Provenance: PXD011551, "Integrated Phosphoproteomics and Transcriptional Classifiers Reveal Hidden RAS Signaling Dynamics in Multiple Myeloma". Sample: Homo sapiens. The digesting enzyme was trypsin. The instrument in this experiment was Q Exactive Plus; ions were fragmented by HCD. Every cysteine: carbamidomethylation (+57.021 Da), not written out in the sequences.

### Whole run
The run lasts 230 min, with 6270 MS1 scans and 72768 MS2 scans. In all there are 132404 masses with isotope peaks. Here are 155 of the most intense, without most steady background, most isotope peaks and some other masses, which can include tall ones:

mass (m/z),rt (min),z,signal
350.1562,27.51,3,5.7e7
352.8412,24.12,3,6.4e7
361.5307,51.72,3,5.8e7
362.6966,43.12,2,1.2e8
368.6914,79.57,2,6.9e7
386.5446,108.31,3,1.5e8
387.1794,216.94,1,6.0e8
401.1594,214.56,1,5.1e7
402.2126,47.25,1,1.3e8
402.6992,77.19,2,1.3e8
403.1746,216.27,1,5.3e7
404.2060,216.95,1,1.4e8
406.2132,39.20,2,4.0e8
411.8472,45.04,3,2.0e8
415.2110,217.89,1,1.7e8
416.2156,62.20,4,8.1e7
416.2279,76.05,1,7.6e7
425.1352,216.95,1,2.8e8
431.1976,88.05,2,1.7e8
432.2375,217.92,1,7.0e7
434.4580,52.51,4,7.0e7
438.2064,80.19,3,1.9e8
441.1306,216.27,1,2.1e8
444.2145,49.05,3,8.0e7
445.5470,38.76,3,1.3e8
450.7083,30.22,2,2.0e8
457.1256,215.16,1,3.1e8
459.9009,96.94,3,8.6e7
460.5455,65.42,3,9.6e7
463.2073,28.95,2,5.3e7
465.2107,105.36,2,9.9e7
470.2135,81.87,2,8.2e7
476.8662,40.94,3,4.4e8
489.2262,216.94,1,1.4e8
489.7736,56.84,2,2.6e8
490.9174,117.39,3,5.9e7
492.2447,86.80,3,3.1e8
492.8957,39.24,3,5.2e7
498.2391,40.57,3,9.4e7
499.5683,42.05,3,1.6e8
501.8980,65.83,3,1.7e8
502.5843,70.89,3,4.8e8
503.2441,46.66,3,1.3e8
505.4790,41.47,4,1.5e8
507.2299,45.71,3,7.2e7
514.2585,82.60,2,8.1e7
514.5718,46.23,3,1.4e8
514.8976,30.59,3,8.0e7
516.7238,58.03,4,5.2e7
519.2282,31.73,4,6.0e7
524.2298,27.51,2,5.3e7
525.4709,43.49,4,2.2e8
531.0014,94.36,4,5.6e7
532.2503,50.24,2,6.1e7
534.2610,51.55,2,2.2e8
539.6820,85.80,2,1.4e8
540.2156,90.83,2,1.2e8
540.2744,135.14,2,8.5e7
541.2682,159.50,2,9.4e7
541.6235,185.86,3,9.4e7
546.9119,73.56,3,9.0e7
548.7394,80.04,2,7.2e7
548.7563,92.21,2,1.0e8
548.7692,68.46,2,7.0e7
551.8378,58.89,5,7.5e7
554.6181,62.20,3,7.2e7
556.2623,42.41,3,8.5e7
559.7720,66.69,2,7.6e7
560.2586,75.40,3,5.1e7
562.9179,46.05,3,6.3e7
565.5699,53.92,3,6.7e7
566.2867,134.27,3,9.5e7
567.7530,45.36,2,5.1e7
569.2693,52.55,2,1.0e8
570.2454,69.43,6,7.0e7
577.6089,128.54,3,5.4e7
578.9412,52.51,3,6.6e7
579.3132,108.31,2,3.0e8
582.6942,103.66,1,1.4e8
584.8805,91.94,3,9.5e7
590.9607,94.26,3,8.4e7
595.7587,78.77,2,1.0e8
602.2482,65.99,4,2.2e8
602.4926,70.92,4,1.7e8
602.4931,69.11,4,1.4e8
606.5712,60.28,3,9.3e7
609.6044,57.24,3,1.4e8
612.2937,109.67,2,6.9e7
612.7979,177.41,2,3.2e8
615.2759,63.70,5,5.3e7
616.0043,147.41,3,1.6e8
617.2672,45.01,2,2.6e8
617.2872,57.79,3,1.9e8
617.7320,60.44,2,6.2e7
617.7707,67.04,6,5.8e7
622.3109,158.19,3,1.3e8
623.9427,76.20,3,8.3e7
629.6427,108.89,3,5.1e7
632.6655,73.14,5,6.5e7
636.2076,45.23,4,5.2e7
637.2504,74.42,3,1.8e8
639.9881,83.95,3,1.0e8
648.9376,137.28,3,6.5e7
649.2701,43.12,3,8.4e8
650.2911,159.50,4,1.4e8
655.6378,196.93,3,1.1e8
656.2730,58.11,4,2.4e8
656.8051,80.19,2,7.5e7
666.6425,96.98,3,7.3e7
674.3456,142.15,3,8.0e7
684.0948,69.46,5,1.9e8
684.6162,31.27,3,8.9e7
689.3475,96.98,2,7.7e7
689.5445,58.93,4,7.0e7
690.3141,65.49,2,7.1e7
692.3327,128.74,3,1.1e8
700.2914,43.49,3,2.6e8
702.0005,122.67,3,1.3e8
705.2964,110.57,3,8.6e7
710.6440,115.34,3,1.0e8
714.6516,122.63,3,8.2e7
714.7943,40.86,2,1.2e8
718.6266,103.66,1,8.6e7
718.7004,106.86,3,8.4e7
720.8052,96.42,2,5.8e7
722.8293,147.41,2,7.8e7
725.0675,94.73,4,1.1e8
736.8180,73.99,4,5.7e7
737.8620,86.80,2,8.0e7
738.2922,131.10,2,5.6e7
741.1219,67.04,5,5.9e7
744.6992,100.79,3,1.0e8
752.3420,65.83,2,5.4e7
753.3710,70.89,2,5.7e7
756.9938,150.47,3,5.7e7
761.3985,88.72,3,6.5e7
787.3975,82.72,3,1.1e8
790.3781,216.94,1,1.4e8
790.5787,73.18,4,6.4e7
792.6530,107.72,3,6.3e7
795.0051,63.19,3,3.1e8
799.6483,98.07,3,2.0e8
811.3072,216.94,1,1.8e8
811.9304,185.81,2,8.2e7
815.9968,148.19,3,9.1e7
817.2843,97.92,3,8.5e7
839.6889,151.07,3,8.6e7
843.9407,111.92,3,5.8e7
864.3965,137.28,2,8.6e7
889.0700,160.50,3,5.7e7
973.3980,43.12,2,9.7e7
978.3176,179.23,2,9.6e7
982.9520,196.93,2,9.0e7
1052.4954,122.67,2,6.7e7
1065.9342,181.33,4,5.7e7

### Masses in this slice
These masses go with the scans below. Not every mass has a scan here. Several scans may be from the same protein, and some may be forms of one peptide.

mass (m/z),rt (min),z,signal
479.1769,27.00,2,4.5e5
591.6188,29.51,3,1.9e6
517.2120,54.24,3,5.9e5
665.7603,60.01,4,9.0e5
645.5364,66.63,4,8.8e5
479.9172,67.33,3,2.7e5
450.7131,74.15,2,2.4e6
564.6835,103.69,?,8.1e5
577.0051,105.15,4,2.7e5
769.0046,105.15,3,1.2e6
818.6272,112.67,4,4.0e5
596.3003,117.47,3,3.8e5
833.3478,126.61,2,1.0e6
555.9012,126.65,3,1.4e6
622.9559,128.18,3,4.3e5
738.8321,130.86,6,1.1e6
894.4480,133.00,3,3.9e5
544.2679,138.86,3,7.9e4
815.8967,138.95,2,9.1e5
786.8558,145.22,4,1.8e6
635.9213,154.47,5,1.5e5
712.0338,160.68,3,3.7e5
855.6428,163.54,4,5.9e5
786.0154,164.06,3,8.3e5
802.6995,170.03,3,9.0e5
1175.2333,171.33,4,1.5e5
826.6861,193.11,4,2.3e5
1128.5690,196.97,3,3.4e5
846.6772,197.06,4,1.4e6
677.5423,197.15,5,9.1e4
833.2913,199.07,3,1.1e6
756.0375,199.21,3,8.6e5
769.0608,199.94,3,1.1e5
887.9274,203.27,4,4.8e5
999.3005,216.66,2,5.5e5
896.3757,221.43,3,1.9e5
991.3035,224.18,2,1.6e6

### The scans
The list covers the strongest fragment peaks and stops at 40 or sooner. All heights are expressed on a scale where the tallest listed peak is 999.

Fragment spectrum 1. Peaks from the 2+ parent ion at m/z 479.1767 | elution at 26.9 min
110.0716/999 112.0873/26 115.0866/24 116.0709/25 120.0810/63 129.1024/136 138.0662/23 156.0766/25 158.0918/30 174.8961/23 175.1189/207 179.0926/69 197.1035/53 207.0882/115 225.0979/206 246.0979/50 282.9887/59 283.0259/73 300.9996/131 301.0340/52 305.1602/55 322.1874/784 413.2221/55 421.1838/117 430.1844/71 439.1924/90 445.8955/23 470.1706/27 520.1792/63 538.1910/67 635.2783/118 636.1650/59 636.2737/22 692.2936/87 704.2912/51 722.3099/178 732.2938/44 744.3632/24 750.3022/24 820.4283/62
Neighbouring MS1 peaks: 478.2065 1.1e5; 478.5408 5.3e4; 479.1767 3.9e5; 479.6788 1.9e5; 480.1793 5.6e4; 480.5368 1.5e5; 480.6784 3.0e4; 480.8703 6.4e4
Assignment: HSS[Phospho]EDFR, 95%
Protein: RNA-binding protein 12B (RBM12B, Q8IXT5)
Fragment matches: {"175.1189": "y1", "322.1874": "y2", "225.0979": "b2", "636.1650": "b5", "158.0918": "y1-NH3", "305.1602": "y2-NH3", "635.2783": "y5-H3PO4", "722.3099": "y6-H3PO4", "207.0882": "b2-H2O", "538.1910": "b5-H3PO4", "197.1035": "a2", "430.1844": "precursor-H3PO4++", "470.1706": "precursor-H2O++", "110.0716": "Imm-H", "112.0873": "Imm-R-NH3", "120.0810": "Imm-F"}

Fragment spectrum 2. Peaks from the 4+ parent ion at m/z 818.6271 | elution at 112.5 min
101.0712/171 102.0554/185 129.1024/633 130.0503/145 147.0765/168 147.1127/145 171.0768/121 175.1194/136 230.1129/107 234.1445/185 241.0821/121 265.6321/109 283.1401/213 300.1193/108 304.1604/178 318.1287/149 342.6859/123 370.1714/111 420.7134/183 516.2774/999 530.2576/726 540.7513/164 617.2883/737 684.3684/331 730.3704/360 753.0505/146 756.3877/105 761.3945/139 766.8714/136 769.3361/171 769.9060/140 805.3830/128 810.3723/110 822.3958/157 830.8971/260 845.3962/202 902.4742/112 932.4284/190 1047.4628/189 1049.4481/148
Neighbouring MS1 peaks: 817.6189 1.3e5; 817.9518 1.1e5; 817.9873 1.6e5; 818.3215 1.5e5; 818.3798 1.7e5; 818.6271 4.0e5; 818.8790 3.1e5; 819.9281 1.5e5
Assignment: STELKTEIKEEEDQPSTSATQSS[Phospho]PAPGQSK selected as M+1, 60%; else STELKTEIKEEEDQPSTSATQS[Phospho]SPAPGQSK selected as M+1, 15%; else STELKTEIKEEEDQPSTSATQ[Deamidated]SS[Phospho]PAPGQSK, 5%
Protein: Histone acetyltransferase p300 (EP300, Q09472), if the peptide is right
Fragment matches, assuming the first: {"147.1127": "y1", "234.1445": "y2", "516.2774": "y5", "684.3684": "y7", "342.6859": "y7++", "318.1287": "b3", "902.4742": "b8", "766.8714": "b13++", "830.8971": "b14++", "129.1024": "y1-H2O", "420.7134": "y9-H3PO4++", "171.0768": "b2-H2O", "300.1193": "b3-H2O", "283.1401": "internal PGQ", "370.1714": "internal PGQS", "101.0712": "Imm-Q", "102.0554": "Imm-E"}

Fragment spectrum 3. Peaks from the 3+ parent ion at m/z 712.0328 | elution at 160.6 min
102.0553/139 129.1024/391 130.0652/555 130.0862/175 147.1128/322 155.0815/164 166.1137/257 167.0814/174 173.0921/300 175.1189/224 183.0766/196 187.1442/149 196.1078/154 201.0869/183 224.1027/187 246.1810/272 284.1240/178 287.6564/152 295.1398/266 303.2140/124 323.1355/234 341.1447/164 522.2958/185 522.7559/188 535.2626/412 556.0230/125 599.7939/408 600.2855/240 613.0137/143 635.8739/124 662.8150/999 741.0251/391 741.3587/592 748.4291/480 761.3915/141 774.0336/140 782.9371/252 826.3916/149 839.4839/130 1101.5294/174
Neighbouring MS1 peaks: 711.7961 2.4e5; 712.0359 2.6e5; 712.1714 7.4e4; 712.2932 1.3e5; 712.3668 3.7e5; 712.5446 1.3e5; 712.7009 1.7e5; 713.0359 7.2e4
Assignment: EATGLS[Phospho]PQAAQEKDGIVIVK, 90%
Protein: Zinc finger protein with KRAB and SCAN domains 1 (ZKSCAN1, P17029)
Fragment matches: {"147.1128": "y1", "246.1810": "y2", "635.8739": "y12++", "748.4291": "y14++", "201.0869": "b2", "129.1024": "y1-H2O", "130.0862": "y1-NH3", "782.9371": "y15-H3PO4++", "839.4839": "y16-H3PO4++", "183.0766": "b2-H2O", "284.1240": "b3-H2O", "341.1447": "b4-H2O", "102.0553": "a1", "173.0921": "a2"}

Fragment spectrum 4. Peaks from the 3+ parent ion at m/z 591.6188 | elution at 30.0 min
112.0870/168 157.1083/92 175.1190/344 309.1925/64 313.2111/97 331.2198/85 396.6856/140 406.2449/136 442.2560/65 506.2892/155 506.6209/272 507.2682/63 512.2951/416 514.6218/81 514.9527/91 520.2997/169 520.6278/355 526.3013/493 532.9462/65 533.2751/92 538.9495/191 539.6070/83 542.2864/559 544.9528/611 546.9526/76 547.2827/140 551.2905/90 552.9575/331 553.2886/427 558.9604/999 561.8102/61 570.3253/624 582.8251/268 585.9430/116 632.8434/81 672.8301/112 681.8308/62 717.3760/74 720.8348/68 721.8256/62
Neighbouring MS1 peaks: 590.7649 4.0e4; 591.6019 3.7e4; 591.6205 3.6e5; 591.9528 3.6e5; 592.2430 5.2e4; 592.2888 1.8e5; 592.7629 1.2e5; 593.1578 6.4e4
Assignment: RFTQNS[Phospho]QLYSHRR, 15%; else RFTQNSQLY[Phospho]SHRR, 10%; else RFT[Phospho]QNSQLYSHRR, 5%; else RFTQNSQLYS[Phospho]HRR, 5%
The site of the modification is ambiguous.
Protein: Zinc finger protein 225 (ZNF225, Q9UK10), if the peptide is right
Fragment matches, assuming the first: {"175.1190": "y1", "331.2198": "y2", "533.2751": "b4", "721.8256": "b11++", "157.1083": "y1-H2O", "313.2111": "y2-H2O", "672.8301": "b11-H3PO4++", "558.9604": "precursor-H3PO4+++", "585.9430": "precursor-NH3+++", "112.0870": "Imm-R-NH3"}

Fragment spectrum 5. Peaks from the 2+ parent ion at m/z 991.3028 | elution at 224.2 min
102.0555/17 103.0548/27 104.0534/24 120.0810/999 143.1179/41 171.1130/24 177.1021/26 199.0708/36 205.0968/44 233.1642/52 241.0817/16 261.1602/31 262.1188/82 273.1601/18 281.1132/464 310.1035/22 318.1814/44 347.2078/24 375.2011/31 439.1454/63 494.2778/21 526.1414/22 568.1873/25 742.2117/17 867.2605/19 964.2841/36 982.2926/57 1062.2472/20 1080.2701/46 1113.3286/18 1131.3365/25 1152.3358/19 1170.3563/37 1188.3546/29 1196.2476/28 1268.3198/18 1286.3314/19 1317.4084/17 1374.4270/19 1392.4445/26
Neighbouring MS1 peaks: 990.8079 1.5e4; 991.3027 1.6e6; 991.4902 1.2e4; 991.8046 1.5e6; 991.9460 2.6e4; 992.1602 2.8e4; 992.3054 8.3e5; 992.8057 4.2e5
Assignment: EES[Phospho]EES[Phospho]DDDMGFGLFD, 60%
Protein: Large ribosomal subunit protein P2 (RPLP2, P05387) (or a close relative), if the peptide is right
Fragment matches: {"281.1132": "y2", "1196.2476": "b9", "241.0817": "b2-H2O", "1286.3314": "b11-H3PO4", "102.0555": "a1", "982.2926": "precursor-H2O++", "143.1179": "internal GL-CO", "171.1130": "internal GL", "177.1021": "internal GF-CO", "205.0968": "internal GF", "233.1642": "internal LF-CO", "261.1602": "internal LF", "262.1188": "internal GFG", "318.1814": "internal FGL", "375.2011": "internal GFGL", "104.0534": "Imm-M", "120.0810": "Imm-F"}

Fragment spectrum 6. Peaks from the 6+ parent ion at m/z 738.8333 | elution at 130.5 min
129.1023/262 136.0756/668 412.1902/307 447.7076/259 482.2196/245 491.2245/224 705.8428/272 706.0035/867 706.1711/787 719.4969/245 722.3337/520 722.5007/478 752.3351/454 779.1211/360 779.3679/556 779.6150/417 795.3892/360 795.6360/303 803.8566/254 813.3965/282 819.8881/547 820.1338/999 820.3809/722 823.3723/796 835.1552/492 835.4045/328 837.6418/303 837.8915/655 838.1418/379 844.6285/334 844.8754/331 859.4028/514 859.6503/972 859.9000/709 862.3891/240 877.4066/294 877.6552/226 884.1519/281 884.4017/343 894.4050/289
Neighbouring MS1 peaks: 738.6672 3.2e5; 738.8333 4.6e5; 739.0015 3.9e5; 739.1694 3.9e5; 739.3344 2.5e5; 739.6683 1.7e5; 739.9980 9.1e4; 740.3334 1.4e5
Assignment: no confident match

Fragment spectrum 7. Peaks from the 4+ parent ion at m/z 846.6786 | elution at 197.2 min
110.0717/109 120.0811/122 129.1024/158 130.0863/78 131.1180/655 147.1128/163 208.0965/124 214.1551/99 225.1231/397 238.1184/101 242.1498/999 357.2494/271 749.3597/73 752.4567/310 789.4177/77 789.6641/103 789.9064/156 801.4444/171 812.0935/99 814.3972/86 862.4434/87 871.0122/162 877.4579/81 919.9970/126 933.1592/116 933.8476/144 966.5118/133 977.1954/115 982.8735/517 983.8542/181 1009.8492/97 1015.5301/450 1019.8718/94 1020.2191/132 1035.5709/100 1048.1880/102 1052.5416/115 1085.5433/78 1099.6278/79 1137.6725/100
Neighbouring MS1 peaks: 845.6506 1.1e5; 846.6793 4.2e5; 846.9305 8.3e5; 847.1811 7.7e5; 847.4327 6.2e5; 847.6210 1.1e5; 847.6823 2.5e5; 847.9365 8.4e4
Assignment: IQFTSLYHKEEAPAS[Phospho]PLRPLYPQIS[Phospho]PLK, 85%
Protein: Forkhead box protein K1 (FOXK1, P85037)
Fragment matches: {"147.1128": "y1", "357.2494": "y3", "862.4434": "y7", "801.4444": "y13++", "1048.1880": "y26+++", "242.1498": "b2", "129.1024": "y1-H2O", "130.0863": "y1-NH3", "1137.6725": "y10-H3PO4", "752.4567": "y13-H3PO4++", "919.9970": "y16-H3PO4++", "225.1231": "b2-NH3", "214.1551": "a2", "110.0717": "Imm-H", "120.0811": "Imm-F"}

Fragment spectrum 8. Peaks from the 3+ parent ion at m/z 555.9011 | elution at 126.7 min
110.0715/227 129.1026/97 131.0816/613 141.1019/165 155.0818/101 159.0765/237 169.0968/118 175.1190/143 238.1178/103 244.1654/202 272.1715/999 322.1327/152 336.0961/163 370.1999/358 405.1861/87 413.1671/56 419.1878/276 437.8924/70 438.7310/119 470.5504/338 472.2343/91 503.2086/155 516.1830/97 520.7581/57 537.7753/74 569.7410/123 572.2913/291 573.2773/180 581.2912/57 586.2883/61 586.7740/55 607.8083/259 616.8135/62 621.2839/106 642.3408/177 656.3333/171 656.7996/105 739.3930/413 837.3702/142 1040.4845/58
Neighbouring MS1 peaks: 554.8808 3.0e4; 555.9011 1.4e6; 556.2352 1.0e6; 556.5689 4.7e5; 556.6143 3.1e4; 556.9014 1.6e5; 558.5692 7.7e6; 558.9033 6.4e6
Assignment: SAPAS[Phospho]PTHPGLMS[Phospho]PR, 95%
Protein: Forkhead box protein K1 (FOXK1, P85037)
Fragment matches: {"175.1190": "y1", "272.1715": "y2", "837.3702": "y7", "419.1878": "y7++", "586.7740": "y10++", "503.2086": "y13+++", "159.0765": "b2", "472.2343": "y4-H3PO4", "642.3408": "y6-H3PO4", "739.3930": "y7-H3PO4", "370.1999": "y7-H3PO4++", "438.7310": "y8-H3PO4++", "537.7753": "y10-H3PO4++", "621.2839": "y11-H3PO4++", "656.7996": "y12-H3PO4++", "238.1178": "b3-H2O", "131.0816": "a2", "141.1019": "internal AP-CO", "155.0818": "internal PG", "169.0968": "internal AP", "336.0961": "internal PAS[Phospho]", "110.0715": "Imm-H"}

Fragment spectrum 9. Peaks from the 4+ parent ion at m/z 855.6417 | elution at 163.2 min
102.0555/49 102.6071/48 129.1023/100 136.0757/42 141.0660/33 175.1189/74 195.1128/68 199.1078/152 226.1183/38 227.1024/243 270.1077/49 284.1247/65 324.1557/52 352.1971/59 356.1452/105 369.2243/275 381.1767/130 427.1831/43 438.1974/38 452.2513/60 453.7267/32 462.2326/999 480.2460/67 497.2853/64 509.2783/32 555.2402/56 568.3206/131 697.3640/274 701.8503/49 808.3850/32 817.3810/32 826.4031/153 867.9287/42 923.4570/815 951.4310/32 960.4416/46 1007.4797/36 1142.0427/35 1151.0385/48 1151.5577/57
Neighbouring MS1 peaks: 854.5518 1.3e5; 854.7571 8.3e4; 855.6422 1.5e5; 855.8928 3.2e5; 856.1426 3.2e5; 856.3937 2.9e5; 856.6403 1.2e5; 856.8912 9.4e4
Assignment: GTEPS[Phospho]PGGTPQPSRPVS[Phospho]PAGPPEGVPEEAQPPR, 35%; else GTEPSPGGT[Phospho]PQPSRPVS[Phospho]PAGPPEGVPEEAQPPR, 15%; else GT[Phospho]EPSPGGTPQPSRPVS[Phospho]PAGPPEGVPEEAQPPR, 10%; else GTEPS[Phospho]PGGT[Phospho]PQPSRPVSPAGPPEGVPEEAQPPR, 10%
The site of the modification is ambiguous.
Protein: B-cell CLL/lymphoma 7 protein family member C (BCL7C, Q8WUZ0), if the peptide is right
Fragment matches, assuming the first: {"175.1189": "y1", "369.2243": "y3", "497.2853": "y4", "568.3206": "y5", "697.3640": "y6", "826.4031": "y7", "923.4570": "y8", "462.2326": "y8++", "701.8503": "y13++", "352.1971": "y3-NH3", "141.0660": "b2-H2O", "270.1077": "b3-H2O", "960.4416": "b20-H3PO4++", "195.1128": "internal PP", "199.1078": "internal TP", "226.1183": "internal PQ", "227.1024": "internal EP", "284.1247": "internal PEG", "324.1557": "internal PPE", "356.1452": "internal PEE", "381.1767": "internal GPPE", "427.1831": "internal PEEA", "480.2460": "internal PPEGV", "555.2402": "internal PEEAQ", "102.0555": "Imm-E"}

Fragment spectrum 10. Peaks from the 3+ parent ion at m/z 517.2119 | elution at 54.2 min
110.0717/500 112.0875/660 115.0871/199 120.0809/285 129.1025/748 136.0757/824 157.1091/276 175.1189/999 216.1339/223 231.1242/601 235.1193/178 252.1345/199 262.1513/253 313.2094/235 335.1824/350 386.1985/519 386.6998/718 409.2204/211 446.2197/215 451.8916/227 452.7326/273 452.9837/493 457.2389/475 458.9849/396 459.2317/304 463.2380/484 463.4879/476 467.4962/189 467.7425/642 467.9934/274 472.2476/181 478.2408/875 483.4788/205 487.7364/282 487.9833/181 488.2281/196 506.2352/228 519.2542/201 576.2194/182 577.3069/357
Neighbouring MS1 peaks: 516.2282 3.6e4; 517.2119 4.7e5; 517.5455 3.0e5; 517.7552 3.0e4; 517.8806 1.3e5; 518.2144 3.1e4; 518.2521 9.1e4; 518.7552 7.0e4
Assignment: S[Phospho]KHPSGSNVS[Phospho]FSR, 35%; else SKHPSGS[Phospho]NVS[Phospho]FSR, 35%; else SKHPS[Phospho]GSNVS[Phospho]FSR, 25%
The site of the modification is ambiguous.
Protein: Transmembrane protein 94 (TMEM94, Q12767)
Fragment matches, assuming the first: {"175.1189": "y1", "262.1513": "y2", "409.2204": "y3", "576.2194": "y4", "157.1091": "y1-H2O", "478.2408": "y4-H3PO4", "577.3069": "y5-H3PO4", "335.1824": "b3-H3PO4", "110.0717": "Imm-H", "112.0875": "Imm-R-NH3", "120.0809": "Imm-F"}

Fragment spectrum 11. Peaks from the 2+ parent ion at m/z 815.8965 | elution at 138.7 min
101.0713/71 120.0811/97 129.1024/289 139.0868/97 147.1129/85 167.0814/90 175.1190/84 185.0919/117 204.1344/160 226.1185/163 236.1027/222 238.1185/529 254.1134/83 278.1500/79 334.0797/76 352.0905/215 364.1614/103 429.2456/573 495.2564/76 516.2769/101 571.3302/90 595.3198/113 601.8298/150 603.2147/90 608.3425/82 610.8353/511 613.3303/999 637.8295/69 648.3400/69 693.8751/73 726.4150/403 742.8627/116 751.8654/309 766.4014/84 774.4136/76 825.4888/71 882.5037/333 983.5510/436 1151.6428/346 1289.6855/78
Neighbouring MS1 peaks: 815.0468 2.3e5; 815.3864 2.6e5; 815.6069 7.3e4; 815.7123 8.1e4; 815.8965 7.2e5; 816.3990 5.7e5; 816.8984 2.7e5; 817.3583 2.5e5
Assignment: GAPSS[Phospho]PATGVLPSPQGK, 95%
Protein: Nucleoporin NUP188 (NUP188, Q5SRE5)
Fragment matches: {"147.1129": "y1", "204.1344": "y2", "429.2456": "y4", "516.2769": "y5", "613.3303": "y6", "726.4150": "y7", "825.4888": "y8", "882.5037": "y9", "983.5510": "y10", "1151.6428": "y12", "751.8654": "y15++", "226.1185": "b3", "129.1024": "y1-H2O", "595.3198": "y6-H2O", "610.8353": "y13-H3PO4++", "742.8627": "y15-H2O++", "101.0713": "a2", "167.0814": "internal PS-H2O", "185.0919": "internal PS", "334.0797": "internal PSS[Phospho]-H2O", "352.0905": "internal PSS[Phospho]"}

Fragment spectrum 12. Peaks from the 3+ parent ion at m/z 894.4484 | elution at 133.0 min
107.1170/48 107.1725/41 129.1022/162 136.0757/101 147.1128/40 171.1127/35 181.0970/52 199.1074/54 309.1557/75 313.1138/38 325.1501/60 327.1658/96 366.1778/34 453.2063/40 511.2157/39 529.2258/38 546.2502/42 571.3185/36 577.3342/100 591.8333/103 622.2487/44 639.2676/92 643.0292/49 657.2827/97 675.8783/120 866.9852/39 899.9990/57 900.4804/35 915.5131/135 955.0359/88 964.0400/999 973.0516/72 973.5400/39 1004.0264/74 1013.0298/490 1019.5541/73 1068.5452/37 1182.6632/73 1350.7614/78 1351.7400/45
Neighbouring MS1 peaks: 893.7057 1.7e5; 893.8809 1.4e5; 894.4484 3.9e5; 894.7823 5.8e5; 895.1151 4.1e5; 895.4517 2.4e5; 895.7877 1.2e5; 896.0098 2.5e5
Assignment: ADSGPTQPPLSLS[Phospho]PAPETKRPGQAAK, 70%; else ADSGPTQPPLS[Phospho]LSPAPETKRPGQAAK, 15%
The site of the modification is ambiguous.
Protein: Protein transport protein Sec16A (SEC16A, O15027)
Fragment matches, assuming the first: {"147.1128": "y1", "571.3185": "y6", "1182.6632": "y11", "591.8333": "y11++", "1350.7614": "y13", "675.8783": "y13++", "1013.0298": "y19++", "529.2258": "b6", "657.2827": "b7", "129.1022": "y1-H2O", "866.9852": "y17-H3PO4++", "915.5131": "y18-H3PO4++", "964.0400": "y19-H3PO4++", "1004.0264": "y19-H2O++", "1068.5452": "y20-NH3++", "313.1138": "b4-H2O", "511.2157": "b6-H2O", "639.2676": "b7-H2O", "171.1127": "internal PT-CO", "181.0970": "internal PT-H2O", "199.1074": "internal PT", "309.1557": "internal PTQ-H2O", "327.1658": "internal PTQ"}

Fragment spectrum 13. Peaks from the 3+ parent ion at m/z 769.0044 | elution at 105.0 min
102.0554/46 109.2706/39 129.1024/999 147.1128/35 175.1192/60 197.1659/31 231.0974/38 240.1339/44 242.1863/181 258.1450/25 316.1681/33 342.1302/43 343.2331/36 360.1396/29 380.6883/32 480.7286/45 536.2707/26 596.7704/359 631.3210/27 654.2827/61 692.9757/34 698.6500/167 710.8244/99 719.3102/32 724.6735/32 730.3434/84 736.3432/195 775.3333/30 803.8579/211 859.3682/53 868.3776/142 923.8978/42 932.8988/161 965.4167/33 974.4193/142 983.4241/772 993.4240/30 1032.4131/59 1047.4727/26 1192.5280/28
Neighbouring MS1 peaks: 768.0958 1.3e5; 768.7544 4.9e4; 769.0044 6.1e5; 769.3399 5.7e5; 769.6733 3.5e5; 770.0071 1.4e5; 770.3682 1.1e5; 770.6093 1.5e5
Assignment: LKTEEGEIDYS[Phospho]AEEGENRR, 99%
Protein: Heterogeneous nuclear ribonucleoprotein L-like (HNRNPLL, Q8WVV9)
Fragment matches: {"175.1192": "y1", "631.3210": "y5", "316.1681": "y5++", "380.6883": "y6++", "480.7286": "y8++", "1032.4131": "y17++", "242.1863": "b2", "343.2331": "b3", "1192.5280": "y10-H3PO4", "596.7704": "y10-H3PO4++", "654.2827": "y11-H3PO4++", "710.8244": "y12-H3PO4++", "803.8579": "y14-H3PO4++", "868.3776": "y15-H3PO4++", "932.8988": "y16-H3PO4++", "983.4241": "y17-H3PO4++", "1047.4727": "y18-H3PO4++", "736.3432": "precursor-H3PO4+++", "231.0974": "internal TE", "342.1302": "internal TEE-H2O", "360.1396": "internal TEE", "102.0554": "Imm-E"}

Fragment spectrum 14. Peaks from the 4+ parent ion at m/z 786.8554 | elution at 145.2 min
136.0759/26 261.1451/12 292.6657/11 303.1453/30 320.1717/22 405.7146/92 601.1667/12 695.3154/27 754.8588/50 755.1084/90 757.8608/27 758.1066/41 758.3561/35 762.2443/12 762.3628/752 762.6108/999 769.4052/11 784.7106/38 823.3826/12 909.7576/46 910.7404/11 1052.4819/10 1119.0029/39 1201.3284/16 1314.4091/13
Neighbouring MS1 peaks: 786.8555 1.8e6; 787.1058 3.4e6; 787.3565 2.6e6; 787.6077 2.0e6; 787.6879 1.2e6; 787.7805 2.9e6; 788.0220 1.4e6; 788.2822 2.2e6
Assignment: YRPYDGAASAYAQNYRYPEPERPSS[Phospho]R, 30%; else YRPYDGAASAYAQNYRYPEPERPS[Phospho]SR, 30%
The site of the modification is ambiguous.
Protein: Protein transport protein Sec16A (SEC16A, O15027), if the peptide is right
Fragment matches, assuming the first: {"320.1717": "b2", "695.3154": "b5", "1052.4819": "b10", "1119.0029": "b19++", "292.6657": "y5-H3PO4++", "405.7146": "y7-H3PO4++", "303.1453": "b2-NH3", "762.3628": "precursor-H3PO4++++", "136.0759": "Imm-Y", "762.6108": "precursor-H3PO4++++ 13C"}

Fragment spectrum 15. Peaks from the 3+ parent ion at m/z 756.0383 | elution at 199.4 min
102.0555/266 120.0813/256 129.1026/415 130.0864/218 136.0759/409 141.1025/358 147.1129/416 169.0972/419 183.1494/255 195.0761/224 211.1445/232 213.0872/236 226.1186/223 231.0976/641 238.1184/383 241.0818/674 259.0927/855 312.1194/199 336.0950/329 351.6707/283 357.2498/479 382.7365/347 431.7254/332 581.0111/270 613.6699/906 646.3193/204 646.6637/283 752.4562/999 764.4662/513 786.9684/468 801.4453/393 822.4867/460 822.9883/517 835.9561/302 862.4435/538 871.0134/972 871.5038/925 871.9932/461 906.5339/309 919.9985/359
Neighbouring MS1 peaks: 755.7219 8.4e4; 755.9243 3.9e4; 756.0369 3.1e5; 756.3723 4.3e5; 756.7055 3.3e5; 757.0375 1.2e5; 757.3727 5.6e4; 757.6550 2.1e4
Against scan 7, the neutral mass is about 1117.59 Da lighter. The peaks in common include scan 7's y1, y3, y7 and y13++.
Assignment: EEAPAS[Phospho]PLRPLYPQIS[Phospho]PLK, 90%
Protein: Forkhead box protein K1 (FOXK1, P85037)
Fragment matches: {"147.1129": "y1", "357.2498": "y3", "862.4435": "y7", "431.7254": "y7++", "801.4453": "y13++", "259.0927": "b2", "129.1026": "y1-H2O", "130.0864": "y1-NH3", "764.4662": "y7-H3PO4", "382.7365": "y7-H3PO4++", "752.4562": "y13-H3PO4++", "835.9561": "y14-H3PO4++", "919.9985": "y16-H3PO4++", "241.0818": "b2-H2O", "312.1194": "b3-H2O", "102.0555": "a1", "231.0976": "a2", "141.1025": "internal AP-CO", "169.0972": "internal AP", "183.1494": "internal PL-CO", "211.1445": "internal PL", "226.1186": "internal PQ", "336.0950": "internal PAS[Phospho]", "136.0759": "Imm-Y"}

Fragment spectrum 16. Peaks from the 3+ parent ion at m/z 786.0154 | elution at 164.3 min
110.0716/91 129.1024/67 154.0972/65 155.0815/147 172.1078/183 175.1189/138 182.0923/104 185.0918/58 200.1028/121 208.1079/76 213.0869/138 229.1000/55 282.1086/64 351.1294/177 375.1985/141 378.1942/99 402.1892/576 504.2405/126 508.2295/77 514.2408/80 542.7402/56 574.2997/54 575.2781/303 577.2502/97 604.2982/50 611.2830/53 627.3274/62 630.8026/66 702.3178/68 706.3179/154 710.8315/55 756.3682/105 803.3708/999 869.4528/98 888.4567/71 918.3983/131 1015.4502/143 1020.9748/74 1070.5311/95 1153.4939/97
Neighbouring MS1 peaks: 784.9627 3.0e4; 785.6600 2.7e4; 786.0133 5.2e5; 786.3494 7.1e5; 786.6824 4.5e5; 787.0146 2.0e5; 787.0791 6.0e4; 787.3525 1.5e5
Assignment: QAPPHIELSNSS[Phospho]PDPMAEAER, 90%; else QAPPHIELSNS[Phospho]SPDPMAEAER, 5%
The site of the modification is ambiguous.
Protein: PALM2-AKAP2 fusion protein (PALM2AKAP2, Q9Y2D5)
Fragment matches, assuming the first: {"175.1189": "y1", "375.1985": "y3", "504.2405": "y4", "575.2781": "y5", "706.3179": "y6", "803.3708": "y7", "402.1892": "y7++", "918.3983": "y8", "1015.4502": "y9", "508.2295": "y9++", "200.1028": "b2", "542.7402": "y10-H3PO4++", "182.0923": "b2-H2O", "514.2408": "b5-NH3", "627.3274": "b6-NH3", "756.3682": "b7-NH3", "378.1942": "b7-H2O++", "869.4528": "b8-NH3", "1070.5311": "b10-NH3", "172.1078": "a2", "185.0918": "internal PD-CO", "213.0869": "internal PD", "229.1000": "internal PM", "574.2997": "internal PPHIE", "110.0716": "Imm-H"}

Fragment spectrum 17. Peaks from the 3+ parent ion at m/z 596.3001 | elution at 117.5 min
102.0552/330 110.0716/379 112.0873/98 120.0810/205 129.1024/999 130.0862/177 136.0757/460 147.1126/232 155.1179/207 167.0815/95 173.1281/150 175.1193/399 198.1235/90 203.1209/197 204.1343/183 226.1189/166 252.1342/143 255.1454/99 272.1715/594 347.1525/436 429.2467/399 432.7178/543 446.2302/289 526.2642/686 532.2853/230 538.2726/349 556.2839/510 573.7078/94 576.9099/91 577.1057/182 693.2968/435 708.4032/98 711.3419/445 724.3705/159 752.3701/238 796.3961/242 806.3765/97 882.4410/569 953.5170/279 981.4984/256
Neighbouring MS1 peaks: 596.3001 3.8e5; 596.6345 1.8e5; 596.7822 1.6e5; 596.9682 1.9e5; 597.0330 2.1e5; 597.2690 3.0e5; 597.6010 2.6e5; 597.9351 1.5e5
Compared with scan 11, the neutral mass is about 156.10 Da heavier. The peaks in common include that scan's y1, y2 and y4.
Assignment: RGAPSSPATGVLPS[Phospho]PQGK, 90%
Protein: Nucleoporin NUP188 (NUP188, Q5SRE5)
Fragment matches: {"147.1126": "y1", "204.1343": "y2", "429.2467": "y4", "693.2968": "y6", "347.1525": "y6++", "806.3765": "y7", "556.2839": "b6", "724.3705": "b8", "882.4410": "b10", "129.1024": "y1-H2O", "130.0862": "y1-NH3", "708.4032": "y7-H3PO4", "538.2726": "b6-H2O", "432.7178": "b10-H2O++", "226.1189": "internal GAP", "112.0873": "Imm-R-NH3"}

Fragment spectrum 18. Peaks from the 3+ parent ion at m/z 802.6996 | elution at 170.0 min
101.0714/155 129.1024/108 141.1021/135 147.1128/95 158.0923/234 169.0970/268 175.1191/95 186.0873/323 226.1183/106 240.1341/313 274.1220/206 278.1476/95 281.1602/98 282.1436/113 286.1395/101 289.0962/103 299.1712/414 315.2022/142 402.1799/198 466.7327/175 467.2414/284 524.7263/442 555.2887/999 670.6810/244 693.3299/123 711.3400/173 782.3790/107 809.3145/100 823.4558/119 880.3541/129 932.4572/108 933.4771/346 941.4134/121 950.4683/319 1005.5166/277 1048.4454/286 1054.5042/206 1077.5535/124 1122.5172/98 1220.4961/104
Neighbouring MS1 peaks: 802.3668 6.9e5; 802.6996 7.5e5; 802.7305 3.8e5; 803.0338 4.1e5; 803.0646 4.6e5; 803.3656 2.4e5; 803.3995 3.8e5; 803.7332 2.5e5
Assignment: LCQPQSTGSLLGDPAAS[Phospho]SPPGER selected as M+1, 90%
Protein: RNA polymerase II elongation factor ELL (ELL, P55199)
Fragment matches: {"175.1191": "y1", "555.2887": "y5", "278.1476": "y5++", "809.3145": "y7", "880.3541": "y8", "1048.4454": "y10", "524.7263": "y10++", "1220.4961": "y12", "274.1220": "b2", "402.1799": "b3", "158.0923": "y1-NH3", "711.3400": "y7-H3PO4", "782.3790": "y8-H3PO4", "950.4683": "y10-H3PO4", "1122.5172": "y12-H3PO4", "941.4134": "b9-H2O", "1054.5042": "b10-H2O", "141.1021": "internal PA-CO", "169.0970": "internal PA", "226.1183": "internal QP", "240.1341": "internal PAA", "282.1436": "internal SPP", "286.1395": "internal LGD", "289.0962": "internal CQ", "101.0714": "Imm-Q"}

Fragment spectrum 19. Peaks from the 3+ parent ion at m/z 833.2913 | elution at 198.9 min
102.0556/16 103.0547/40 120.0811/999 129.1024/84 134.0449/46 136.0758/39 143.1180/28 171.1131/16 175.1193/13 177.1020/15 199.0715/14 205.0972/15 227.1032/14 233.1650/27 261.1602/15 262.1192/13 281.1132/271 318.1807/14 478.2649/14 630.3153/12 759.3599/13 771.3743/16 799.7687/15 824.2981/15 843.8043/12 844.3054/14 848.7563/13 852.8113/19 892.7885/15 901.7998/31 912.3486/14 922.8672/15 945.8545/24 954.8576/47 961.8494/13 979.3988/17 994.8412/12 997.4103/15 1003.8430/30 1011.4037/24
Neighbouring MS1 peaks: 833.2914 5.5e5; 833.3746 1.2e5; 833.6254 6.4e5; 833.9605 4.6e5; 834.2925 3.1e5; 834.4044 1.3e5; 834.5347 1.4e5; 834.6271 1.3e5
Assignment: DEKKEES[Phospho]EES[Phospho]DDDM[Oxidation]GFGLFD, 90%
Protein: Large ribosomal subunit protein P2 (RPLP2, P05387)
Fragment matches: {"134.0449": "y1", "281.1132": "y2", "630.3153": "b5", "759.3599": "b6", "848.7563": "b13++", "799.7687": "b13-H3PO4++", "901.7998": "b15-H3PO4++", "1003.8430": "b17-H3PO4++", "143.1180": "internal GL-CO", "171.1131": "internal GL", "177.1020": "internal GF-CO", "205.0972": "internal GF", "233.1650": "internal LF-CO", "261.1602": "internal LF", "262.1192": "internal GFG", "318.1807": "internal FGL", "102.0556": "Imm-E", "120.0811": "Imm-F"}

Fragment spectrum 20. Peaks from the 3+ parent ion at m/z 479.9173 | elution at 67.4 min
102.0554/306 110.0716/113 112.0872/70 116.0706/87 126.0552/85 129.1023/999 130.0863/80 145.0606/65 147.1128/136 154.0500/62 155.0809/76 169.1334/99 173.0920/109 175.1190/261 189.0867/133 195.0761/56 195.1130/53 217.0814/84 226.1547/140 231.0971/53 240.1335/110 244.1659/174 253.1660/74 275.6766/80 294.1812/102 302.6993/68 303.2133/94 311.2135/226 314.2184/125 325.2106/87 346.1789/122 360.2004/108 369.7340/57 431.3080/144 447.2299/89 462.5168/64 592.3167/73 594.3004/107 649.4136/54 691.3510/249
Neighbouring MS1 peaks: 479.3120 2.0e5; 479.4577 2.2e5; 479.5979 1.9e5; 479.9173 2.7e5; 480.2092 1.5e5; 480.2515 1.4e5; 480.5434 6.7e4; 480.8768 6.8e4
Assignment: KRVS[Phospho]PVPFQSGR, 90%
Protein: Mitogen-activated protein kinase kinase kinase 1 (MAP3K1, Q13233)
Fragment matches: {"175.1190": "y1", "447.2299": "y4", "594.3004": "y5", "691.3510": "y6", "346.1789": "y6++", "275.6766": "b5-H3PO4++", "649.4136": "b6-H3PO4", "325.2106": "b6-H3PO4++", "112.0872": "Imm-R-NH3"}

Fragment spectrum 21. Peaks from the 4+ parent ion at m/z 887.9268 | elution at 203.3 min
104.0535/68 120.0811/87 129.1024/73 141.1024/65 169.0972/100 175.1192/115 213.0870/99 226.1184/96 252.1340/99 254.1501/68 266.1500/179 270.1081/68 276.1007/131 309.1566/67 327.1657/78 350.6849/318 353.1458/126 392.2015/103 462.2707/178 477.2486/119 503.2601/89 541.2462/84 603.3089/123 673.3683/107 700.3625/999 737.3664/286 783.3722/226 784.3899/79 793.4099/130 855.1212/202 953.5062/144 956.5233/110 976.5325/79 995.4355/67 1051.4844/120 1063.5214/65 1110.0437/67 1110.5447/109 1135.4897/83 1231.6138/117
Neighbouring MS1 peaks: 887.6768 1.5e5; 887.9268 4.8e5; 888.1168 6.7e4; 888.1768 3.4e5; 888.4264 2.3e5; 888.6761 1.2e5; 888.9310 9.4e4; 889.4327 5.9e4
Assignment: GAM[Oxidation]PPAPVPAGTPAPPGPATMMPDGTLGLT[Phospho]PPTTER selected as M+1, 90%
Protein: Non-POU domain-containing octamer-binding protein (NONO, Q15233)
Fragment matches: {"175.1192": "y1", "603.3089": "y5", "700.3625": "y6", "350.6849": "y6++", "1051.4844": "y9", "276.1007": "b3", "541.2462": "b6", "737.3664": "b8", "1063.5214": "b12", "1231.6138": "b14", "392.2015": "y7-H3PO4++", "953.5062": "y9-H3PO4", "784.3899": "y15-H3PO4++", "1110.0437": "y22-H3PO4++", "309.1566": "b4-CH4SO", "477.2486": "b6-CH4SO", "673.3683": "b8-CH4SO", "141.1024": "internal PA-CO", "169.0972": "internal PA", "213.0870": "internal PD", "226.1184": "internal PAG", "252.1340": "internal PPG", "266.1500": "internal PPA", "270.1081": "internal PDG", "327.1657": "internal PAGT", "462.2707": "internal PPAPV", "104.0535": "Imm-M", "1110.5447": "y22-H3PO4++ 13C"}

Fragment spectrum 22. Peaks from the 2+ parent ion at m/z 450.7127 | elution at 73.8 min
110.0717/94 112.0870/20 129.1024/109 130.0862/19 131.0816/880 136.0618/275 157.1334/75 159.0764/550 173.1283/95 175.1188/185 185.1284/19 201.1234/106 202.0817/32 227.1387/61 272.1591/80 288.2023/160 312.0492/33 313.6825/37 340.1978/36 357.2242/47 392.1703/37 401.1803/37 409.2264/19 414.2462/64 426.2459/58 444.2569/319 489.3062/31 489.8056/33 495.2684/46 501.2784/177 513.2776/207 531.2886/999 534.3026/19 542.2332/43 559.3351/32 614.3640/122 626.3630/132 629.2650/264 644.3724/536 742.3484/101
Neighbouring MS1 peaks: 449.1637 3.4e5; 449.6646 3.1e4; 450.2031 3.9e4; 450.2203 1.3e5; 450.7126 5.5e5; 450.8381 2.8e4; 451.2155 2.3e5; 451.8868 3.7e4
Assignment: SALSSS[Phospho]LR, 90%; else SALSS[Phospho]SLR, 10%
The site of the modification is ambiguous.
Protein: IQ motif and SEC7 domain-containing protein 1 (IQSEC1, Q6DN90)
Fragment matches, assuming the first: {"175.1188": "y1", "288.2023": "y2", "542.2332": "y4", "629.2650": "y5", "742.3484": "y6", "159.0764": "b2", "272.1591": "b3", "357.2242": "y3-H3PO4", "444.2569": "y4-H3PO4", "531.2886": "y5-H3PO4", "644.3724": "y6-H3PO4", "131.0816": "a2", "157.1334": "internal AL-CO", "173.1283": "internal LS-CO", "185.1284": "internal AL", "201.1234": "internal LS", "112.0870": "Imm-R-NH3"}

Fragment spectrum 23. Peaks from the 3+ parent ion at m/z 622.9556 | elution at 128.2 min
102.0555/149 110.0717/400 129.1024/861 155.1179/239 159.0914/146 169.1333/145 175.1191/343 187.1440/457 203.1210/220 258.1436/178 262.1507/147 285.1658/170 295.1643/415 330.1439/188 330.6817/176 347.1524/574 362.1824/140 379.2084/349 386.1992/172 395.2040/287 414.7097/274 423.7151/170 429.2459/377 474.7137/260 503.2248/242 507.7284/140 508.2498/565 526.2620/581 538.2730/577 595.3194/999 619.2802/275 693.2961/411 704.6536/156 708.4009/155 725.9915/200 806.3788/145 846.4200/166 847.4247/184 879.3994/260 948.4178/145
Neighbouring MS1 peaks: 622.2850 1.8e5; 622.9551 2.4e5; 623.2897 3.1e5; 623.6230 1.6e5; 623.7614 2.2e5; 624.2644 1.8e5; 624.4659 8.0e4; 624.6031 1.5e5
Against scan 17, the neutral mass is about 79.97 Da heavier. Shared peaks include that scan's y4, y6, y6++ and y7.
Assignment: RGAPSS[Phospho]PATGVLPS[Phospho]PQGK, 55%; else RGAPS[Phospho]SPATGVLPS[Phospho]PQGK, 15%; else RGAPSSPAT[Phospho]GVLPS[Phospho]PQGK, 15%
The site of the modification is ambiguous.
Protein: Nucleoporin NUP188 (NUP188, Q5SRE5)
Fragment matches, assuming the first: {"429.2459": "y4", "693.2961": "y6", "347.1524": "y6++", "806.3788": "y7", "285.1658": "b3", "129.1024": "y1-H2O", "595.3194": "y6-H3PO4", "708.4009": "y7-H3PO4", "538.2730": "b6-H3PO4", "258.1436": "internal TGV"}

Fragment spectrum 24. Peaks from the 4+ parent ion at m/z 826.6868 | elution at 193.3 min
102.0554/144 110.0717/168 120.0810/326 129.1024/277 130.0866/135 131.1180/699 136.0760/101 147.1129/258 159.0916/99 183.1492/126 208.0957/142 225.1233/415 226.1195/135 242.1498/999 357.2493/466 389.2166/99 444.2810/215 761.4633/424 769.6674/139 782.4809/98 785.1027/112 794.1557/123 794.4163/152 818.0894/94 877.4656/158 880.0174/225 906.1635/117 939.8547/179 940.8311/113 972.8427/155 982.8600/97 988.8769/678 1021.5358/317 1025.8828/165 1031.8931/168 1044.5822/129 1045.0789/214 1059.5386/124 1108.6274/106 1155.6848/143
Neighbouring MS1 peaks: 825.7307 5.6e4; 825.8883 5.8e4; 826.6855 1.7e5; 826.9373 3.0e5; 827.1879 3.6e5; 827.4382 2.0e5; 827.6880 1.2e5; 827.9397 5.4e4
Relative to scan 7, this peptide measures about 79.97 Da lighter. Shared peaks include scan 7's b2, y1 and y3. Moved by the same mass, divided by the ion's charge: scan 7's y7 to 782.4809, y13++ to 761.4633, y26+++ to 1021.5358.
Assignment: IQFTSLYHKEEAPAS[Phospho]PLRPLYPQISPLK, 90%
Protein: Forkhead box protein K1 (FOXK1, P85037)
Fragment matches: {"147.1129": "y1", "357.2493": "y3", "444.2810": "y4", "782.4809": "y7", "1155.6848": "y10", "761.4633": "y13++", "1021.5358": "y26+++", "242.1498": "b2", "389.2166": "b3", "129.1024": "y1-H2O", "130.0866": "y1-NH3", "880.0174": "y16-H3PO4++", "1044.5822": "y19-H3PO4++", "1108.6274": "y20-H3PO4++", "225.1233": "b2-NH3", "226.1195": "internal PQ", "102.0554": "Imm-E", "110.0717": "Imm-H", "120.0810": "Imm-F", "136.0760": "Imm-Y", "1045.0789": "y19-H3PO4++ 13C"}

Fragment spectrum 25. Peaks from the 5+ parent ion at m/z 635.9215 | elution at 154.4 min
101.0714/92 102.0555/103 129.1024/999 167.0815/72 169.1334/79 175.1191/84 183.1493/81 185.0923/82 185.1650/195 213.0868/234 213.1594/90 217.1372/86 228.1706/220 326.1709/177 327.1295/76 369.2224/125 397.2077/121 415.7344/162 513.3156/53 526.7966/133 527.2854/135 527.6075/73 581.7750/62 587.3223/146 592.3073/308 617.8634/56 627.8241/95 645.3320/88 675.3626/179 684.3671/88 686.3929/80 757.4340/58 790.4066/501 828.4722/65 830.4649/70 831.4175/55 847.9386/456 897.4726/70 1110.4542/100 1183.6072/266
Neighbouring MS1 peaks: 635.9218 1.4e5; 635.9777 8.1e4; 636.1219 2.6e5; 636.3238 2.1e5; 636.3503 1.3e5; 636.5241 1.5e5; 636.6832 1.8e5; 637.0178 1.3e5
Assignment: VKPPPS[Phospho]PTTEGPSLQPDLAPEEAAGTQRPK, 60%; else VKPPPSPTTEGPS[Phospho]LQPDLAPEEAAGTQRPK, 15%; else VKPPPSPTT[Phospho]EGPSLQPDLAPEEAAGTQRPK, 10%; else VKPPPSPT[Phospho]TEGPSLQPDLAPEEAAGTQRPK, 5%
The site of the modification is ambiguous.
Protein: PALM2-AKAP2 fusion protein (PALM2AKAP2, Q9Y2D5)
Fragment matches, assuming the first: {"686.3929": "y6", "757.4340": "y7", "828.4722": "y8", "1183.6072": "y11", "592.3073": "y11++", "627.8241": "y12++", "684.3671": "y13++", "790.4066": "y15++", "228.1706": "b2", "129.1024": "y1-H2O", "675.3626": "y13-H2O++", "326.1709": "internal PDL", "397.2077": "internal PDLA", "101.0714": "Imm-Q", "102.0555": "Imm-E"}

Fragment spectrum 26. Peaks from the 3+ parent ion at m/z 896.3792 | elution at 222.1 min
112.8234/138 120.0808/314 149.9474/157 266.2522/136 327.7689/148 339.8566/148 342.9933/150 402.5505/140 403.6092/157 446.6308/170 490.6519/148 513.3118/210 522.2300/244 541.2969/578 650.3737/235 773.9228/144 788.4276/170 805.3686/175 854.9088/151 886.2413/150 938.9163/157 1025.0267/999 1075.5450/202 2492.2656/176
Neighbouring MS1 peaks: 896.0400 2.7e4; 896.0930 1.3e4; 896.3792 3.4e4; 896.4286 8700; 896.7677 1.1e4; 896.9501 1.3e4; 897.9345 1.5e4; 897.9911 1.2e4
Assignment: none found

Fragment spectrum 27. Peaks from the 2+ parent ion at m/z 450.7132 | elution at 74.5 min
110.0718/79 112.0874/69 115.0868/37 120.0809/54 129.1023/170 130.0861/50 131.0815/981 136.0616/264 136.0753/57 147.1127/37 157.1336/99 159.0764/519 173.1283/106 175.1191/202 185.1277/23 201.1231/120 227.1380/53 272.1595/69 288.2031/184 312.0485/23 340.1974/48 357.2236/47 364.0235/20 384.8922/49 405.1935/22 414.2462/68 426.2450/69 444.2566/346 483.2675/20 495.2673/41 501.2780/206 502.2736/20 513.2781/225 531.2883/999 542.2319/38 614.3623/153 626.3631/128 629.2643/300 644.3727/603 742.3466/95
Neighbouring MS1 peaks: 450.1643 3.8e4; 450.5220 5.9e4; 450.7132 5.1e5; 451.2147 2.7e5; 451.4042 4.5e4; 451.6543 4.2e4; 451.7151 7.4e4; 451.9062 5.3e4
Same precursor as scan 22. Shared peaks include scan 22's b2, b3, y1, y2, y4, y5 and y6.
Assignment: SALSSS[Phospho]LR, 90%; else SALSS[Phospho]SLR, 10%
The site of the modification is ambiguous.
Protein: IQ motif and SEC7 domain-containing protein 1 (IQSEC1, Q6DN90)
Fragment matches, assuming the first: {"175.1191": "y1", "288.2031": "y2", "542.2319": "y4", "629.2643": "y5", "742.3466": "y6", "159.0764": "b2", "272.1595": "b3", "357.2236": "y3-H3PO4", "444.2566": "y4-H3PO4", "531.2883": "y5-H3PO4", "644.3727": "y6-H3PO4", "131.0815": "a2", "157.1336": "internal AL-CO", "173.1283": "internal LS-CO", "185.1277": "internal AL", "201.1231": "internal LS", "112.0874": "Imm-R-NH3"}

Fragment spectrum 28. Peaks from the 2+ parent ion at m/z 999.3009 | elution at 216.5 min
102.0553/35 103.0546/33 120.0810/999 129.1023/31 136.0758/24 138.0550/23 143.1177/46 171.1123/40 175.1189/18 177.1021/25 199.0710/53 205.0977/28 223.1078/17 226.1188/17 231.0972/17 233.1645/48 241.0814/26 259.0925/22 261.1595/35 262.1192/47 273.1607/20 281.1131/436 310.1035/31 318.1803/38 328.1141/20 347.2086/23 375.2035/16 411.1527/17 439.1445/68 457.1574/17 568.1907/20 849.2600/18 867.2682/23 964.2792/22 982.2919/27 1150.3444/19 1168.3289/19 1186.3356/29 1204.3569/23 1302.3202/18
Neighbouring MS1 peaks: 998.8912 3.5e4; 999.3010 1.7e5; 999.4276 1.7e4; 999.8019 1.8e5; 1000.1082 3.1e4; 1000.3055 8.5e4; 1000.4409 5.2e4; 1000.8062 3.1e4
Assignment: EES[Phospho]EES[Phospho]DDDM[Oxidation]GFGLFD, 90%
Protein: Large ribosomal subunit protein P2 (RPLP2, P05387) (or a close relative)
Fragment matches: {"281.1131": "y2", "259.0925": "b2", "241.0814": "b2-H2O", "328.1141": "b3-H3PO4", "457.1574": "b4-H3PO4", "1302.3202": "b11-H3PO4", "102.0553": "a1", "231.0972": "a2", "143.1177": "internal GL-CO", "171.1123": "internal GL", "177.1021": "internal GF-CO", "205.0977": "internal GF", "233.1645": "internal LF-CO", "261.1595": "internal LF", "262.1192": "internal GFG", "318.1803": "internal FGL", "375.2035": "internal GFGL", "120.0810": "Imm-F"}

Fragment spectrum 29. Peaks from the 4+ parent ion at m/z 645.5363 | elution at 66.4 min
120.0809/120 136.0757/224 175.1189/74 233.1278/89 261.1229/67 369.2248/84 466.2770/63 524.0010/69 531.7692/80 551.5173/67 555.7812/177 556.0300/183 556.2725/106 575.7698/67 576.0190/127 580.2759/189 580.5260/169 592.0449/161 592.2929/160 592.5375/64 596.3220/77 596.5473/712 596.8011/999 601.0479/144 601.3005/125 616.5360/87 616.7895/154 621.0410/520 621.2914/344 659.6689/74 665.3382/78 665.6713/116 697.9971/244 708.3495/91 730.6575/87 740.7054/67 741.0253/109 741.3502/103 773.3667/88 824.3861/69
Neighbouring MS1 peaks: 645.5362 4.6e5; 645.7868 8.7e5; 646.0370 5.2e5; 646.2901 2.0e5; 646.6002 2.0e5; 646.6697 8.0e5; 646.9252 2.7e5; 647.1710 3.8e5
Assignment: YPEPERPS[Phospho]SRAS[Phospho]HSSERPPPR, 20%; else YPEPERPS[Phospho]S[Phospho]RASHSSERPPPR, 20%; else YPEPERPSS[Phospho]RAS[Phospho]HSSERPPPR, 15%; else YPEPERPS[Phospho]SRASHSS[Phospho]ERPPPR, 5%
The site of the modification is ambiguous.
Protein: Protein transport protein Sec16A (SEC16A, O15027), if the peptide is right
Fragment matches, assuming the first: {"175.1189": "y1", "369.2248": "y3", "466.2770": "y4", "730.6575": "y18+++", "261.1229": "b2", "233.1278": "a2", "621.0410": "precursor-H3PO4++++", "136.0757": "Imm-Y", "621.2914": "precursor-H3PO4++++ 13C"}

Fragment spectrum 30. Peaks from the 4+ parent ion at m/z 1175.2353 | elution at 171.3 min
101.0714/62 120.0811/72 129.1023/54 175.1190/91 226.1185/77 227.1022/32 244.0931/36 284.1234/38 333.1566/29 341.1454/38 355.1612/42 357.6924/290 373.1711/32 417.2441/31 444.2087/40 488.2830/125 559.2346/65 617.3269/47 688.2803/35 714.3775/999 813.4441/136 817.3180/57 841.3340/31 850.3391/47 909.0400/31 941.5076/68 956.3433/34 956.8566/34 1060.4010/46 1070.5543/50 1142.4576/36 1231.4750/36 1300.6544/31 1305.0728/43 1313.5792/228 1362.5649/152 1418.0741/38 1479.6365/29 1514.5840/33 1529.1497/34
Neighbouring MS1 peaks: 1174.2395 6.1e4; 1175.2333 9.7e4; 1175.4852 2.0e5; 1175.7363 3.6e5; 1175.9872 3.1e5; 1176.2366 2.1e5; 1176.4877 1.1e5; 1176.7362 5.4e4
Assignment: not identified

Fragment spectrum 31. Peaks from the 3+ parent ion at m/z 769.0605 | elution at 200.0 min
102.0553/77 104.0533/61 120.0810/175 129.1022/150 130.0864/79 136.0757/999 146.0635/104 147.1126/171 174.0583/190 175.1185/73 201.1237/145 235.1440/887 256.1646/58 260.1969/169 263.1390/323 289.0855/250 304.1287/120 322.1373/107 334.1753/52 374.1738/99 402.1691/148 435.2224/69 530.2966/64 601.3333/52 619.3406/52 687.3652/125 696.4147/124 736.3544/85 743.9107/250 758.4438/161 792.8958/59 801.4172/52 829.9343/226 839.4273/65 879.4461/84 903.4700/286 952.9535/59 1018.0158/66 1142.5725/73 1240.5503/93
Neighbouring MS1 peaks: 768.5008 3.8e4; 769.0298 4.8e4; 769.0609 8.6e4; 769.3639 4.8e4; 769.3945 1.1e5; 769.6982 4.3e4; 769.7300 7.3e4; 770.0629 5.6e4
Assignment: YVASYLLAALGGNSS[Phospho]PSAKDIK, 75%; else YVASYLLAALGGNS[Phospho]SPSAKDIK, 15%
The site of the modification is ambiguous.
Protein: Large ribosomal subunit protein P2 (RPLP2, P05387)
Fragment matches, assuming the first: {"147.1126": "y1", "260.1969": "y2", "758.4438": "y7", "1240.5503": "y12", "263.1390": "b2", "334.1753": "b3", "129.1022": "y1-H2O", "130.0864": "y1-NH3", "1142.5725": "y12-H3PO4", "235.1440": "a2", "256.1646": "internal LAA", "304.1287": "internal ASY-H2O", "322.1373": "internal ASY", "435.2224": "internal ASYL", "136.0757": "Imm-Y"}

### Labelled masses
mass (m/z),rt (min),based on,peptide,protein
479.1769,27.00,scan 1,HSS[Phospho]EDFR,RBM12B
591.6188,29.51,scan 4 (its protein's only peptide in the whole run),RFTQNS[Phospho]QLYSHRR (only a guess),"ZNF225, if the peptide is right (rests on one peptide)"
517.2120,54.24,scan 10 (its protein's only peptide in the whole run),S[Phospho]KHPSGSNVS[Phospho]FSR (site uncertain),TMEM94 (rests on one peptide)
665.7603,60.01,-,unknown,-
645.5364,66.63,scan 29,YPEPERPS[Phospho]SRAS[Phospho]HSSERPPPR (only a guess),"SEC16A, if the peptide is right"
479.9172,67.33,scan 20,KRVS[Phospho]PVPFQSGR,MAP3K1
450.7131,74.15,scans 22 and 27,SALSSS[Phospho]LR (site uncertain),IQSEC1
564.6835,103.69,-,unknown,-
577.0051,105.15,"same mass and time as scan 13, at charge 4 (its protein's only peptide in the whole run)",LKTEEGEIDYS[Phospho]AEEGENRR,HNRNPLL (rests on one peptide)
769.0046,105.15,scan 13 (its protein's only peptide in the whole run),LKTEEGEIDYS[Phospho]AEEGENRR,HNRNPLL (rests on one peptide)
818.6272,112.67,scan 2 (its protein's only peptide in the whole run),STELKTEIKEEEDQPSTSATQSS[Phospho]PAPGQSK selected as M+1 (uncertain),"EP300, if the peptide is right (rests on one peptide)"
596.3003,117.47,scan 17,RGAPSSPATGVLPS[Phospho]PQGK,NUP188
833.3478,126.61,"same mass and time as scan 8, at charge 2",SAPAS[Phospho]PTHPGLMS[Phospho]PR,FOXK1
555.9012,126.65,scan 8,SAPAS[Phospho]PTHPGLMS[Phospho]PR,FOXK1
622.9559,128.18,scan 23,RGAPSS[Phospho]PATGVLPS[Phospho]PQGK (site uncertain),NUP188
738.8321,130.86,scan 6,unknown,-
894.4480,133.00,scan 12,ADSGPTQPPLSLS[Phospho]PAPETKRPGQAAK (site uncertain),SEC16A
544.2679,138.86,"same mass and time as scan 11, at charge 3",GAPSS[Phospho]PATGVLPSPQGK,NUP188
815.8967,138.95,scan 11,GAPSS[Phospho]PATGVLPSPQGK,NUP188
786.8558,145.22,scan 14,YRPYDGAASAYAQNYRYPEPERPSS[Phospho]R (only a guess),"SEC16A, if the peptide is right"
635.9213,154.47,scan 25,VKPPPS[Phospho]PTTEGPSLQPDLAPEEAAGTQRPK (site uncertain),PALM2AKAP2
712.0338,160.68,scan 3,EATGLS[Phospho]PQAAQEKDGIVIVK,ZKSCAN1
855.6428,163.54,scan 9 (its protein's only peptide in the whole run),GTEPS[Phospho]PGGTPQPSRPVS[Phospho]PAGPPEGVPEEAQPPR (only a guess),"BCL7C, if the peptide is right (rests on one peptide)"
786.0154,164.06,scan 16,QAPPHIELSNSS[Phospho]PDPMAEAER (site uncertain),PALM2AKAP2
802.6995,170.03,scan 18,LCQPQSTGSLLGDPAAS[Phospho]SPPGER selected as M+1,ELL
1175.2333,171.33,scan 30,unknown,-
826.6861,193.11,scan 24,IQFTSLYHKEEAPAS[Phospho]PLRPLYPQISPLK,FOXK1
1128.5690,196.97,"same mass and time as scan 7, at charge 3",IQFTSLYHKEEAPAS[Phospho]PLRPLYPQIS[Phospho]PLK,FOXK1
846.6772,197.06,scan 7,IQFTSLYHKEEAPAS[Phospho]PLRPLYPQIS[Phospho]PLK,FOXK1
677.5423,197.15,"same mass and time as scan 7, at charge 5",IQFTSLYHKEEAPAS[Phospho]PLRPLYPQIS[Phospho]PLK,FOXK1
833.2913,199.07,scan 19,DEKKEES[Phospho]EES[Phospho]DDDM[Oxidation]GFGLFD,RPLP2
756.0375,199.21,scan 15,EEAPAS[Phospho]PLRPLYPQIS[Phospho]PLK,FOXK1
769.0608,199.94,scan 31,YVASYLLAALGGNSS[Phospho]PSAKDIK (site uncertain),RPLP2
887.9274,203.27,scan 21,GAM[Oxidation]PPAPVPAGTPAPPGPATMMPDGTLGLT[Phospho]PPTTER selected as M+1,NONO
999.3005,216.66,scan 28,EES[Phospho]EES[Phospho]DDDM[Oxidation]GFGLFD,RPLP2 (or a close relative)
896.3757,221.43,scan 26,unknown,-
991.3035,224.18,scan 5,EES[Phospho]EES[Phospho]DDDMGFGLFD (uncertain),"RPLP2 (or a close relative), if the peptide is right"

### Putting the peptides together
- Scans 7, 8, 15 and 24: 3 peptides of Forkhead box protein K1 (FOXK1, P85037). These scans cover residues 199-226 and 416-430 of its 733 residues.
- Scans 11, 17 and 23: 2 peptides of Nucleoporin NUP188 (NUP188, Q5SRE5). These scans cover residues 1704-1721 of its 1749 residues.
- Scans 16 and 25: 2 peptides of PALM2-AKAP2 fusion protein (PALM2AKAP2, Q9Y2D5). These scans cover residues 341-361 and 1004-1033 of its 1103 residues.
- Scans 19, 28 and 31: 3 peptides of Large ribosomal subunit protein P2 (RPLP2, P05387). These scans cover residues 3-24 and 96-115 of its 115 residues. 1 of the peptides could also come from a close relative. Scan 5 may belong here too.